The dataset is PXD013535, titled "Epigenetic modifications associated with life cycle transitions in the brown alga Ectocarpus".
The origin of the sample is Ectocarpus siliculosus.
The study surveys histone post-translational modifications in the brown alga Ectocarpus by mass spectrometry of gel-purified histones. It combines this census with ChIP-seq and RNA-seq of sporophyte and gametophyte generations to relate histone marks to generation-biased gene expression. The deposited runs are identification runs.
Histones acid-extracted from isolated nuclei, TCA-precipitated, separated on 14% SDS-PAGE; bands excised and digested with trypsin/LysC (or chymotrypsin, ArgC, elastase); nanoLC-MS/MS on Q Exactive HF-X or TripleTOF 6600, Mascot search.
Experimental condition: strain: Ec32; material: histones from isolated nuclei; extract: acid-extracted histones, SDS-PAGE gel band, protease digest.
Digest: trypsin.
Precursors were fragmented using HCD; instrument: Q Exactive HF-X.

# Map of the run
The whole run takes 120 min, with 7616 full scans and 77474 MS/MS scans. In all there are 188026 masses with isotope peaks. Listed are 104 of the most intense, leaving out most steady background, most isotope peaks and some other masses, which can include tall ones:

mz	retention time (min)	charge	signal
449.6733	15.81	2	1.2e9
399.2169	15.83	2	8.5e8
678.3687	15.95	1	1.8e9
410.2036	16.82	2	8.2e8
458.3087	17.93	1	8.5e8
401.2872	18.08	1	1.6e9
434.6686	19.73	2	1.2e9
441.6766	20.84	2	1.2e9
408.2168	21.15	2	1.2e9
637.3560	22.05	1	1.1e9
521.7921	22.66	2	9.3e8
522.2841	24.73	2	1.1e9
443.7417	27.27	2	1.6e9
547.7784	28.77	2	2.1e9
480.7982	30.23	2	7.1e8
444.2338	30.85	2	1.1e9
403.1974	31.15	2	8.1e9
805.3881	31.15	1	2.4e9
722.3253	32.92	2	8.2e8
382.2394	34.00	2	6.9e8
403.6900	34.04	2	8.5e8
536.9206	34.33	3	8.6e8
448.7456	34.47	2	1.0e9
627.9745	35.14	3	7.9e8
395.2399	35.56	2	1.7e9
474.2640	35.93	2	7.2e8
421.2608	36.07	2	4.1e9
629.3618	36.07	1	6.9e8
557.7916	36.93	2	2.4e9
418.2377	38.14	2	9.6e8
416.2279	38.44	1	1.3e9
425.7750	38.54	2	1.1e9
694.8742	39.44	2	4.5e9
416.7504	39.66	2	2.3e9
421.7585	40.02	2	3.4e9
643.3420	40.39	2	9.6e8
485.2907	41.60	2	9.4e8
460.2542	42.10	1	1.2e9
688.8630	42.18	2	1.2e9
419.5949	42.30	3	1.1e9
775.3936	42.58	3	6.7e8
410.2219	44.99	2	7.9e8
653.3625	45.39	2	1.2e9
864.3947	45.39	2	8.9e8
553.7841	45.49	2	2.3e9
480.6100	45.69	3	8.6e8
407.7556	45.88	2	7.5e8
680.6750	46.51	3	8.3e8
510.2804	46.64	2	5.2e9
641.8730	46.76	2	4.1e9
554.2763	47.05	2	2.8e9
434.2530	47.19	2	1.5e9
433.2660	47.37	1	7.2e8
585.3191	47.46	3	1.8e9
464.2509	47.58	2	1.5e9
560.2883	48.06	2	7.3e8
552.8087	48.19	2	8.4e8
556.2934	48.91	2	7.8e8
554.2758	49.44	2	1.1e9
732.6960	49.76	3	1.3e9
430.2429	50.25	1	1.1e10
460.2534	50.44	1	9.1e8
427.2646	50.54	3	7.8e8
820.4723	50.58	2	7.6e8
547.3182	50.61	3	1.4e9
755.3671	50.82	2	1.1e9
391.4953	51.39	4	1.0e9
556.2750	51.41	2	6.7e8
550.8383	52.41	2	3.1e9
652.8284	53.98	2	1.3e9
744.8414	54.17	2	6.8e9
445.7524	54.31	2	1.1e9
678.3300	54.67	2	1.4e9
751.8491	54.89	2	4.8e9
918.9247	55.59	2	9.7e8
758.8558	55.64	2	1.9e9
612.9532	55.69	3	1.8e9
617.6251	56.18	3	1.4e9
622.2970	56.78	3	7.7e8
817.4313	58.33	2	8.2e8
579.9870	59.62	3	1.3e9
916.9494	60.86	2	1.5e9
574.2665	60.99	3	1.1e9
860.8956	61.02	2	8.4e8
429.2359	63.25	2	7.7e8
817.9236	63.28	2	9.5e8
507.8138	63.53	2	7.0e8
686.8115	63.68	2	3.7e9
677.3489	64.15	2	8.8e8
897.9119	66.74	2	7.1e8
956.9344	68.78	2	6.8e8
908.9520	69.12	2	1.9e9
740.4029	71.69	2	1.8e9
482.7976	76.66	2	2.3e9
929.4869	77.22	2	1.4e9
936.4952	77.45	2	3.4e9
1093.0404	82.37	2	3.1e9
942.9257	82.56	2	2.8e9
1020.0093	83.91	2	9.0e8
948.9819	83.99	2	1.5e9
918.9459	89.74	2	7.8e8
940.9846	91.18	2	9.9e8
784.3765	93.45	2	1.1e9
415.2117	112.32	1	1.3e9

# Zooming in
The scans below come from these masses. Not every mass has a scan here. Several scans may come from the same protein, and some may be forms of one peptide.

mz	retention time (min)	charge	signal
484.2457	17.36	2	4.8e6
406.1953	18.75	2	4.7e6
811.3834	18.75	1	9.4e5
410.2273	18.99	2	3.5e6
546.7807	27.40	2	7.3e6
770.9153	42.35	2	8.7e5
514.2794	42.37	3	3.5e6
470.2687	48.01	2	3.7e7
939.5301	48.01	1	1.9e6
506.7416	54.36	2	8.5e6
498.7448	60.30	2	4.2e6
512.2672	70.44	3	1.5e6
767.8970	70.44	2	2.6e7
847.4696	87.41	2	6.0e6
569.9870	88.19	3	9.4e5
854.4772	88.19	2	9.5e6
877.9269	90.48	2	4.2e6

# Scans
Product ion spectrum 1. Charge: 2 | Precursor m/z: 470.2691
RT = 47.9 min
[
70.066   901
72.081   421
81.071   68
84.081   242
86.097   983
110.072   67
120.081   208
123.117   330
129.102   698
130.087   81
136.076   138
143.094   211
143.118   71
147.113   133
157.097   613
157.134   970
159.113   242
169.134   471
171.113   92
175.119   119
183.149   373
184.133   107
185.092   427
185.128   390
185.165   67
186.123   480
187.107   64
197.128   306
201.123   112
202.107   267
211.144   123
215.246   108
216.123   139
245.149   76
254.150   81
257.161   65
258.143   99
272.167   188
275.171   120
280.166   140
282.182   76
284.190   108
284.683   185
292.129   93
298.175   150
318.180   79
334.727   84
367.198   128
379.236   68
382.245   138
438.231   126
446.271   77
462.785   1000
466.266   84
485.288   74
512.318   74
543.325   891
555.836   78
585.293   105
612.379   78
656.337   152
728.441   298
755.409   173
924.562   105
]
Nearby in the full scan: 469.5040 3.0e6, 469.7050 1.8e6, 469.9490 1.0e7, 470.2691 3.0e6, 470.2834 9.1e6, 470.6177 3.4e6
Ions assigned: 147.113: y1, 275.171: y2, 438.231: y3, 656.337: y5, 755.409: y6, 185.128: b2, 129.102: y1-H2O, 130.087: y1-NH3, 257.161: y2-H2O, 258.143: y2-NH3, 157.134: a2, 318.180: internal VAF, 72.081: V immonium, 84.081: K-NH3 immonium, 86.097: L/I immonium, 120.081: F immonium, 136.076: Y immonium
Peptide call: AIVAFYQK, probability 0.99
Protein: 40S ribosomal protein S16 (Esi_0188_0002, D7FPA4)
Apparently also in the isolation window: SPISVPVGKPTLGR (3+, m/z 469.95): 175.119: y1, 185.092: b2, 298.175: b3, 446.271: y4, 543.325: y5, 728.441: y7, 924.562: y9

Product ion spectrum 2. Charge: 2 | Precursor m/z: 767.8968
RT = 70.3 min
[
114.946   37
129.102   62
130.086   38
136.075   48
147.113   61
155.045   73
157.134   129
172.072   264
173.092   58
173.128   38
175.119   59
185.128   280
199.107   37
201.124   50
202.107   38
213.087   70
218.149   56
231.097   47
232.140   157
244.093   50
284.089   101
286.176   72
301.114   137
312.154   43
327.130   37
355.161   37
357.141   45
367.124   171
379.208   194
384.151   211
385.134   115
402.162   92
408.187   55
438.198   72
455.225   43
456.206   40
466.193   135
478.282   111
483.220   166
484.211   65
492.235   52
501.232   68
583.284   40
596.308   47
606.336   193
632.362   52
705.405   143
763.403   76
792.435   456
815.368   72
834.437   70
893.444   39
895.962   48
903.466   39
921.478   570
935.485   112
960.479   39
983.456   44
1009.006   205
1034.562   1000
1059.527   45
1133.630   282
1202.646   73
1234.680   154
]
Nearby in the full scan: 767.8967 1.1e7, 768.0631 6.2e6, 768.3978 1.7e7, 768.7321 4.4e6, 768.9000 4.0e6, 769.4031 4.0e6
Ions assigned: 175.119: y1, 232.140: y2, 379.208: y3, 478.282: y4, 606.336: y5, 705.405: y6, 792.435: y7, 921.478: y8, 1034.562: y9, 1133.630: y10, 1234.680: y11, 172.072: b2, 301.114: b3, 402.162: b4, 501.232: b5, 903.466: y8-H2O, 155.045: b2-NH3, 284.089: b3-NH3, 384.151: b4-H2O, 385.134: b4-NH3, 483.220: b5-H2O, 596.308: b6-H2O, 173.128: internal TV-CO, 201.124: internal TV, 213.087: internal ET-H2O, 231.097: internal ET, 244.093: internal NE
Peptide call: GNETVLESVQVFGR, probability 0.99
Protein: 40S ribosomal protein S16 (Esi_0188_0002, D7FPA4)
Apparently also in the isolation window: IATPEGYRPDPAVTAMTEALAK (3+, m/z 768.06): 147.113: y1, 185.128: b2, 218.149: y2, 286.176: b3, 632.362: y6, 763.403: y7, 834.437: y8, 935.485: y9, 1202.646: y12

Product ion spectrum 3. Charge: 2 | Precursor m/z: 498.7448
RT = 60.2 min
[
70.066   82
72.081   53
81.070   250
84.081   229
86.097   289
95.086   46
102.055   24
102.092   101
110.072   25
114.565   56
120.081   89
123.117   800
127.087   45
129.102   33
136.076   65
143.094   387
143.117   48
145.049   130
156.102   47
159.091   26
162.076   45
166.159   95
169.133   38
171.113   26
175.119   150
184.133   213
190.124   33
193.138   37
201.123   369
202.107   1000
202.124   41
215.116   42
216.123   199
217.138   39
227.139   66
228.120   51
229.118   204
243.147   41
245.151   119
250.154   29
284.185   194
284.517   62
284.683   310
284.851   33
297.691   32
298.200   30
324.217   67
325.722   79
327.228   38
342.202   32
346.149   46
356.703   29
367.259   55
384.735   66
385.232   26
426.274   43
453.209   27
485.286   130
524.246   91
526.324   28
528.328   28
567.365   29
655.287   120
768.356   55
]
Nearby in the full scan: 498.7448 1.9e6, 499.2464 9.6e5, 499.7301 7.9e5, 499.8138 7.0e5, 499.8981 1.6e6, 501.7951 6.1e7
Ions assigned: 175.119: y1, 453.209: y3, 524.246: y4, 655.287: y5, 229.118: b2, 342.202: b3, 201.123: a2, 86.097: L/I immonium, 136.076: Y immonium, 202.124: a2 iso1
Peptide call: DLLMAYDR, probability 0.98
Protein: 40S ribosomal protein S16 (Esi_0188_0002, D7FPA4)

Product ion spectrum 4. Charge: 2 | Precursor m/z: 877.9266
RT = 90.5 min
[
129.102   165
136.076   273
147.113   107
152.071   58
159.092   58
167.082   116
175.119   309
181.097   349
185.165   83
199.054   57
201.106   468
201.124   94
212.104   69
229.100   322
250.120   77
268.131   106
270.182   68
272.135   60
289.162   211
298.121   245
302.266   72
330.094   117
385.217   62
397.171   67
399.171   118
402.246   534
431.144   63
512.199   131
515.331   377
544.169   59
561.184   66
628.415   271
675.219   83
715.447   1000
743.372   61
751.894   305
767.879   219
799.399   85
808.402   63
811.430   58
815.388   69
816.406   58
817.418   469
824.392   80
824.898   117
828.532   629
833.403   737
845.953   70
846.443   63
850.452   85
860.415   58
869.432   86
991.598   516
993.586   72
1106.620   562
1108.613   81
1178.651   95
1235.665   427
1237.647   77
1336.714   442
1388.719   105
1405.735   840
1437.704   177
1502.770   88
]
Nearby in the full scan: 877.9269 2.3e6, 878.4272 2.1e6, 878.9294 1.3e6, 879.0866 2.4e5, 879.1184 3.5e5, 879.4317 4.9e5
Ions assigned: -
Peptide call: unknown

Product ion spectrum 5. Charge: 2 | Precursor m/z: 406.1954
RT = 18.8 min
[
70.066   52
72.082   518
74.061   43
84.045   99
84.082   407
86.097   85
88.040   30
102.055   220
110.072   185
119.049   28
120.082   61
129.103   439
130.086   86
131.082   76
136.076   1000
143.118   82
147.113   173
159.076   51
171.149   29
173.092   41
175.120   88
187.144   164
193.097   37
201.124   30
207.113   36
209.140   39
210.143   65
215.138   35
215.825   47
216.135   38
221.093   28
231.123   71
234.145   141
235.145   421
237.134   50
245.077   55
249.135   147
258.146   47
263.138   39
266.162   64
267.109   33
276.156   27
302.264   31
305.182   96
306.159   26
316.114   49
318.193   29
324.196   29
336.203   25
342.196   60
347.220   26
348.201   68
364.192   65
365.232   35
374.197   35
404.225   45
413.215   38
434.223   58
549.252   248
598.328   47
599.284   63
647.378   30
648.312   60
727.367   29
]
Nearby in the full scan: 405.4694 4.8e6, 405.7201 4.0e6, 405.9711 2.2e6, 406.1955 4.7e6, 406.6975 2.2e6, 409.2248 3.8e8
Ions assigned: 147.113: y1, 234.145: y2, 305.182: y3, 434.223: y4, 549.252: y5, 648.312: y6, 263.138: b2, 129.103: y1-H2O, 130.086: y1-NH3, 216.135: y2-H2O, 235.145: a2, 131.082: internal AS-CO, 159.076: internal AS, 245.077: internal DE, 316.114: internal DEA, 72.082: V immonium, 84.045: E-H2O immonium, 84.082: K-NH3 immonium, 88.040: D immonium, 102.055: E immonium, 136.076: Y immonium
Peptide call: YVDEASK, probability 0.99
Protein: 40S ribosomal protein S16 (Esi_0188_0002, D7FPA4)

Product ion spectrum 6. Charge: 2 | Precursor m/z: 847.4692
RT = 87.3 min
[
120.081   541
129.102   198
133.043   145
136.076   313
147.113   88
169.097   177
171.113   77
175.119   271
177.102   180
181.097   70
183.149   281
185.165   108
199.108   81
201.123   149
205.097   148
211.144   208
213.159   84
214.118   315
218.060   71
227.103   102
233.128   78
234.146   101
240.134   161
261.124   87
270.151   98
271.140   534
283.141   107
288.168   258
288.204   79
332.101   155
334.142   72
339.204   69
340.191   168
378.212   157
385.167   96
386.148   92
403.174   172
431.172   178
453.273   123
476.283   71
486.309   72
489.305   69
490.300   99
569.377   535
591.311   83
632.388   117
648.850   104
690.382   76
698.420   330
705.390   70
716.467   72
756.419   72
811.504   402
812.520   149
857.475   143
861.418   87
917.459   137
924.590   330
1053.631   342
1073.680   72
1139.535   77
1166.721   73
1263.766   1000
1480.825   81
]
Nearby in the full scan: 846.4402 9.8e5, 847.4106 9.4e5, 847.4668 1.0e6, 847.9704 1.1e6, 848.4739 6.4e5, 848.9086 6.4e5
Ions assigned: 175.119: y1, 288.204: y2, 569.377: y5, 698.420: y6, 811.504: y7, 924.590: y8, 1053.631: y9, 1166.721: y10, 1263.766: y11, 632.388: y11^2+, 1480.825: y13, 214.118: b2, 271.140: b3, 431.172: b4, 403.174: a4, 169.097: internal PA, 183.149: internal PI-CO, 199.108: internal EP-CO, 211.144: internal PI, 218.060: internal GC(cam), 227.103: internal EP, 332.101: internal NGC(cam), 453.273: internal PIEL, 133.043: C(cam) immonium
Peptide call: VNGC(cam)PIELLEPAILR, probability 0.99
Protein: 40S ribosomal protein S16 (Esi_0188_0002, D7FPA4)

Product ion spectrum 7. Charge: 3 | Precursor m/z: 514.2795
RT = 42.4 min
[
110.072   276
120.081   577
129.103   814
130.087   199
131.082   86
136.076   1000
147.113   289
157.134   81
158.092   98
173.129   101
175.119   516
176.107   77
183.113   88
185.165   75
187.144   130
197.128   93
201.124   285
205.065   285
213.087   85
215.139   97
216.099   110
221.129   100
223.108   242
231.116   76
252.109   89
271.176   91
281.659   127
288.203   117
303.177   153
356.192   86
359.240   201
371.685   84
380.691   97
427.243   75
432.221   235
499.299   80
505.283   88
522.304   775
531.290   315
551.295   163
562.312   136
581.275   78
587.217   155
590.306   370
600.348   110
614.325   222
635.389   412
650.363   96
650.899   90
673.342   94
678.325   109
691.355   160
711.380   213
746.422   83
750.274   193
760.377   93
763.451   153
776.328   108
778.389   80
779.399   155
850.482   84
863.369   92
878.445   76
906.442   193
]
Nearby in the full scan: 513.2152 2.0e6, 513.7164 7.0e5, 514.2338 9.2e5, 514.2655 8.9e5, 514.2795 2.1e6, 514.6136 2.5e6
Ions assigned: 175.119: y1, 288.203: y2, 359.240: y3, 522.304: y4, 635.389: y5, 763.451: y6, 850.482: y7, 427.243: b5, 590.306: b6, 691.355: b7, 778.389: b8, 906.442: b9, 158.092: y1-NH3, 271.176: y2-NH3, 505.283: y4-NH3, 746.422: y6-NH3, 120.081: b2-NH3^2+, 673.342: b7-H2O, 760.377: b8-H2O, 380.691: b8-H2O^2+, 562.312: a6, 878.445: a9, 216.099: internal SQ, 136.076: Y immonium
Peptide call: VRGGGYTSQIYAIR, probability 0.99
Protein: 40S ribosomal protein S16 (Esi_0188_0002, D7FPA4)
Apparently also in the isolation window: NHDGYYLM(ox)VEAGR (3+, m/z 514.23): 252.109: b2, 303.177: y3, 432.221: y4, 531.290: y5, 678.325: y6, 863.369: b7

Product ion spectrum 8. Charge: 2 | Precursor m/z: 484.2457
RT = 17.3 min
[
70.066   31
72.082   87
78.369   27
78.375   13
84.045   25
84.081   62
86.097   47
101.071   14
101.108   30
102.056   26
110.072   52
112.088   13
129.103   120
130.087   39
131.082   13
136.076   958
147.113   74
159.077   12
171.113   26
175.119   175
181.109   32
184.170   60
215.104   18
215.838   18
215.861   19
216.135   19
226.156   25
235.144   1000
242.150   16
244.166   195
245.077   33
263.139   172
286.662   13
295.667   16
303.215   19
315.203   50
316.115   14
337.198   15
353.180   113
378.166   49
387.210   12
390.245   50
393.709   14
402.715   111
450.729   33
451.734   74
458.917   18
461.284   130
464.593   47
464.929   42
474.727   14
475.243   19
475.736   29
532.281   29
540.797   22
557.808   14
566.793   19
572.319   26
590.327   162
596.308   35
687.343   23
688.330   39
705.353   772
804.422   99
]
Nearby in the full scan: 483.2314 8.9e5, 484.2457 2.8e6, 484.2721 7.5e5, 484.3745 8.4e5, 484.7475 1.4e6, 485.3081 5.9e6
Relative to scan 5, the neutral mass is about 156.10 Da heavier. Shared peaks include scan 5's b2. Shifted by that mass: that scan's y1 to 303.215 (y2 here), y2 to 390.245 (y3 here), y3 to 461.284 (y4 here), y4 to 590.327 (y5 here), y5 to 705.353 (y6 here).
Ions assigned: 175.119: y1, 303.215: y2, 390.245: y3, 461.284: y4, 590.327: y5, 295.667: y5^2+, 705.353: y6, 353.180: y6^2+, 804.422: y7, 402.715: y7^2+, 263.139: b2, 378.166: b3, 572.319: y5-H2O, 286.662: y5-H2O^2+, 687.343: y6-H2O, 688.330: y6-NH3, 393.709: y7-H2O^2+, 235.144: a2, 475.243: p-H2O^2+, 475.736: p-NH3^2+, 131.082: internal AS-CO, 159.077: internal AS, 215.104: internal VD, 216.135: internal SK, 245.077: internal DE, 316.115: internal DEA, 72.082: V immonium, 84.045: E-H2O immonium, 84.081: K-NH3 immonium, 101.108: K immonium, 102.056: E immonium, 112.088: R-NH3 immonium, 136.076: Y immonium
Peptide call: YVDEASKR, probability 0.99
Protein: 40S ribosomal protein S16 (Esi_0188_0002, D7FPA4)

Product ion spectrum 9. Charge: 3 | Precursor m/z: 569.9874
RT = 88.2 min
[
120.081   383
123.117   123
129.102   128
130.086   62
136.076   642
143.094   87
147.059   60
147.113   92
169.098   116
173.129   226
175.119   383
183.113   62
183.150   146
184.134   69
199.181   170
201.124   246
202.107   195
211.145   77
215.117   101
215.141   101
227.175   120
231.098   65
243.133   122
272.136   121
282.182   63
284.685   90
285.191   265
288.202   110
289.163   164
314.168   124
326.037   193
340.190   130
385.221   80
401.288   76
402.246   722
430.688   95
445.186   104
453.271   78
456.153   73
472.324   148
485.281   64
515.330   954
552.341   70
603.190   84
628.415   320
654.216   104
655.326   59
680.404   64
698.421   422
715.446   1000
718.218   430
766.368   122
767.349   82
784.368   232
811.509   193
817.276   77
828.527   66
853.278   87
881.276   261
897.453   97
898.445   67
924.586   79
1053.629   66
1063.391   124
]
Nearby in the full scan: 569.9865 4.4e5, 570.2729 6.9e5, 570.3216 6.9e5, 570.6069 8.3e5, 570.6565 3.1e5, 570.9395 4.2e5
Relative to scan 6, the neutral mass is about 14.02 Da heavier. Shared peaks include scan 6's y1, y2, y6, y7, y8 and y9. Moved by the same mass: scan 6's b4 to 445.186.
Ions assigned: 175.119: y1, 288.202: y2, 401.288: y3, 472.324: y4, 285.191: y5^2+, 698.421: y6, 811.509: y7, 924.586: y8, 1053.629: y9, 445.186: b4, 655.326: b6, 784.368: b7, 897.453: b8, 680.404: y6-H2O, 766.368: b7-H2O, 767.349: b7-NH3, 282.182: internal PAI, 340.190: internal PIE, 453.271: internal PIEL
Peptide call: VNGC(pam)PIELLEPAILR, probability 0.70
Protein: 40S ribosomal protein S16 (Esi_0188_0002, D7FPA4), if the peptide is right

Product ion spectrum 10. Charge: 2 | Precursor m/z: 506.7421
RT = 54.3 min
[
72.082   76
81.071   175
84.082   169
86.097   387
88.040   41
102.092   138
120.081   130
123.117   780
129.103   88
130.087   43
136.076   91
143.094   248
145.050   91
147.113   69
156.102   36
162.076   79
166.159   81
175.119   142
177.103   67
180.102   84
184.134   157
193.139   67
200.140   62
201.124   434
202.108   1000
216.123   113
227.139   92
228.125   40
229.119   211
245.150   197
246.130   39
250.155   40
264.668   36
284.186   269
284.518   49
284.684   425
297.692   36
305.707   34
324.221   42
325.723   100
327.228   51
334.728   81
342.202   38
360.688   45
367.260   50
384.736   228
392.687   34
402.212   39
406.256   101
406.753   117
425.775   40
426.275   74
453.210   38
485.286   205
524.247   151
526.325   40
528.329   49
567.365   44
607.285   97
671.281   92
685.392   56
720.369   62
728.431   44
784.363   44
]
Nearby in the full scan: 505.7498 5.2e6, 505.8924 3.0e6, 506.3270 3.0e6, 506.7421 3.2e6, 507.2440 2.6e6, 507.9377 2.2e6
Relative to scan 3, the neutral mass is about 15.99 Da heavier. The peaks in common include that scan's b2, b3, y1, y3 and y4. Shifted by that mass: that scan's y5 to 671.281.
Ions assigned: 175.119: y1, 453.210: y3, 524.247: y4, 671.281: y5, 784.363: y6, 392.687: y6^2+, 229.119: b2, 342.202: b3, 607.285: y5-CH4SO, 720.369: y6-CH4SO, 360.688: y6-CH4SO^2+, 88.040: a1, 201.124: a2, 86.097: L/I immonium, 136.076: Y immonium
Peptide call: DLLM(ox)AYDR, probability 0.99
Protein: 40S ribosomal protein S16 (Esi_0188_0002, D7FPA4)

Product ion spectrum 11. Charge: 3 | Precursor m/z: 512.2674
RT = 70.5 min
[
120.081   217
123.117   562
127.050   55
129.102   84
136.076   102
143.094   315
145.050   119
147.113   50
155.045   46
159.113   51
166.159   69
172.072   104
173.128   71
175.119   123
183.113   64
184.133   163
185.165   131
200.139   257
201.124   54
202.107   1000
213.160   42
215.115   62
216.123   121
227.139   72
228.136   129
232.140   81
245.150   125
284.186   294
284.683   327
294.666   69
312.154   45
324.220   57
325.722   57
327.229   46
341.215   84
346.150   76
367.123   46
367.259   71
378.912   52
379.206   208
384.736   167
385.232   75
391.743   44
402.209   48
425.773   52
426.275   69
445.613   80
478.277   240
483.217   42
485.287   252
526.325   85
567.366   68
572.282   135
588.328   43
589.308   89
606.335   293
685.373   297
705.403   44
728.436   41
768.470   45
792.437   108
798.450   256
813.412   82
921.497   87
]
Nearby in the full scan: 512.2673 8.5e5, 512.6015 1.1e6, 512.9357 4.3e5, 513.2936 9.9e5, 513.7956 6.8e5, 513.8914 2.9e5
Same neutral mass as scan 2, in a different charge state and at about the same time. The peaks in common include that scan's b2, y1, y2, y3, y4, y5, y6 and y7.
Ions assigned: 175.119: y1, 232.140: y2, 379.206: y3, 478.277: y4, 606.335: y5, 705.403: y6, 792.437: y7, 172.072: b2, 215.115: y2-NH3, 589.308: y5-NH3, 155.045: b2-NH3, 483.217: b5-H2O, 120.081: F immonium
Peptide call: GNETVLESVQVFGR, probability 0.99
Protein: 40S ribosomal protein S16 (Esi_0188_0002, D7FPA4)

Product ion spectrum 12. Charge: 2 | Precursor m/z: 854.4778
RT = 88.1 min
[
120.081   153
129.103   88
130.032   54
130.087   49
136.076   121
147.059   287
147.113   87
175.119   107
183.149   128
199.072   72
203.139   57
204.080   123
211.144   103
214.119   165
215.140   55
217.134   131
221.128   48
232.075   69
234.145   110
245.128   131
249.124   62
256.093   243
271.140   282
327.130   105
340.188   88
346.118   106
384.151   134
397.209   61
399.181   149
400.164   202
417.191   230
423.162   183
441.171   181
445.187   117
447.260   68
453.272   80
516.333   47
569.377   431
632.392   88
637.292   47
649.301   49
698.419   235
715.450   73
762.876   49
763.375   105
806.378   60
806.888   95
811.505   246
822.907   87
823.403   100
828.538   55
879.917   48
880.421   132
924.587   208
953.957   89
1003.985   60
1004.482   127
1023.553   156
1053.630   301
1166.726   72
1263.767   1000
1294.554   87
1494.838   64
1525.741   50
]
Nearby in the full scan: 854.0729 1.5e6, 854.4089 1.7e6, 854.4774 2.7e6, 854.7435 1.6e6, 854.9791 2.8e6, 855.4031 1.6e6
Compared with scan 6, this peptide measures about 14.02 Da heavier. The peaks in common include scan 6's y5, y6, y7, y8, y9, y10, y11 and y11^2+. Shifted by that mass: scan 6's b4 to 445.187, y13 to 1494.838.
Ions assigned: 175.119: y1, 569.377: y5, 698.419: y6, 811.505: y7, 924.587: y8, 1053.630: y9, 1166.726: y10, 1263.767: y11, 632.392: y11^2+, 1494.838: y13, 214.119: b2, 271.140: b3, 445.187: b4, 880.421: b8-NH3, 417.191: a4, 183.149: internal PI-CO, 204.080: internal GC(pam)-CO, 211.144: internal PI, 232.075: internal GC(pam), 340.188: internal PIE, 346.118: internal NGC(pam), 453.272: internal PIEL
Peptide call: VNGC(pam)PIELLEPAILR, probability 0.90
Protein: 40S ribosomal protein S16 (Esi_0188_0002, D7FPA4)

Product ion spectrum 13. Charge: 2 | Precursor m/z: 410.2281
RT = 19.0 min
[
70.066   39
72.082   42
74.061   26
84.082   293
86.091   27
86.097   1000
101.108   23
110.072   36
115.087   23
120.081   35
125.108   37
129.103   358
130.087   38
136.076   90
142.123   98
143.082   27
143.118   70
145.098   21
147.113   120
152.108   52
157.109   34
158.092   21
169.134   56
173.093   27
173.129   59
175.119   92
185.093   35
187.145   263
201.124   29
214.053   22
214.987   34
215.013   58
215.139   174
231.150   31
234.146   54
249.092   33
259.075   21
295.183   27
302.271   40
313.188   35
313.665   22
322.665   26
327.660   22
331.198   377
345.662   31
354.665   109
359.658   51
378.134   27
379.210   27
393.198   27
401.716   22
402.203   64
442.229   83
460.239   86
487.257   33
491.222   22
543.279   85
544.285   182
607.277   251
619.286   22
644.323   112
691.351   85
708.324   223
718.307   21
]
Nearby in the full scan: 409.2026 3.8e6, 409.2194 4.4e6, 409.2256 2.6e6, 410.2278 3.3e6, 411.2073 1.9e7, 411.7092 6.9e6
Ions assigned: 175.119: y1, 544.285: y6, 691.351: y7, 487.257: b5, 157.109: y1-H2O, 158.092: y1-NH3, 101.108: a1, 401.716: p-NH3^2+, 70.066: P immonium, 84.082: K-NH3 immonium, 120.081: F immonium
Peptide call: KFGGPSAR, probability 0.90
Protein: 40S ribosomal protein S16 (Esi_0188_0002, D7FPA4)
Apparently also in the isolation window: LTM(ox)EPSK (2+, m/z 411.21): 147.113: y1, 215.139: b2, 234.146: y2, 331.198: y3, 460.239: y4, 607.277: y5, 708.324: y6

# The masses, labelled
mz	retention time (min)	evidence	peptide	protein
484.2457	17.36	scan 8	YVDEASKR	40S ribosomal protein S16 (D7FPA4)
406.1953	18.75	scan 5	YVDEASK	40S ribosomal protein S16 (D7FPA4)
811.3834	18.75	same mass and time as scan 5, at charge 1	YVDEASK	40S ribosomal protein S16 (D7FPA4)
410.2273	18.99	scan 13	KFGGPSAR	40S ribosomal protein S16 (D7FPA4)
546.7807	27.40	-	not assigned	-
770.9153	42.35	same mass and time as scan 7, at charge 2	VRGGGYTSQIYAIR	40S ribosomal protein S16 (D7FPA4)
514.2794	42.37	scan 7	VRGGGYTSQIYAIR	40S ribosomal protein S16 (D7FPA4)
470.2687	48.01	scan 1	AIVAFYQK	40S ribosomal protein S16 (D7FPA4)
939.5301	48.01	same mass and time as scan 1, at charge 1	AIVAFYQK	40S ribosomal protein S16 (D7FPA4)
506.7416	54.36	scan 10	DLLM(ox)AYDR	40S ribosomal protein S16 (D7FPA4)
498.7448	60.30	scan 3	DLLMAYDR	40S ribosomal protein S16 (D7FPA4)
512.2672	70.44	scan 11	GNETVLESVQVFGR	40S ribosomal protein S16 (D7FPA4)
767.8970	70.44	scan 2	GNETVLESVQVFGR	40S ribosomal protein S16 (D7FPA4)
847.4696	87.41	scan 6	VNGC(cam)PIELLEPAILR	40S ribosomal protein S16 (D7FPA4)
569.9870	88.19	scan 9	VNGC(pam)PIELLEPAILR (uncertain)	40S ribosomal protein S16 (D7FPA4), if the peptide is right
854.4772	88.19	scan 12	VNGC(pam)PIELLEPAILR	40S ribosomal protein S16 (D7FPA4)
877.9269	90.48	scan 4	not assigned	-

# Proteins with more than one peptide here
- Scans 1, 2, 3, 5, 6, 7, 8, 10, 11, 12 and 13: 8 peptides of 40S ribosomal protein S16 (Esi_0188_0002, D7FPA4). These scans cover residues 2-15, 34-48, 72-85, 91-106, 110-117 and 131-138 of its 146 residues. Scan 9 may belong here too.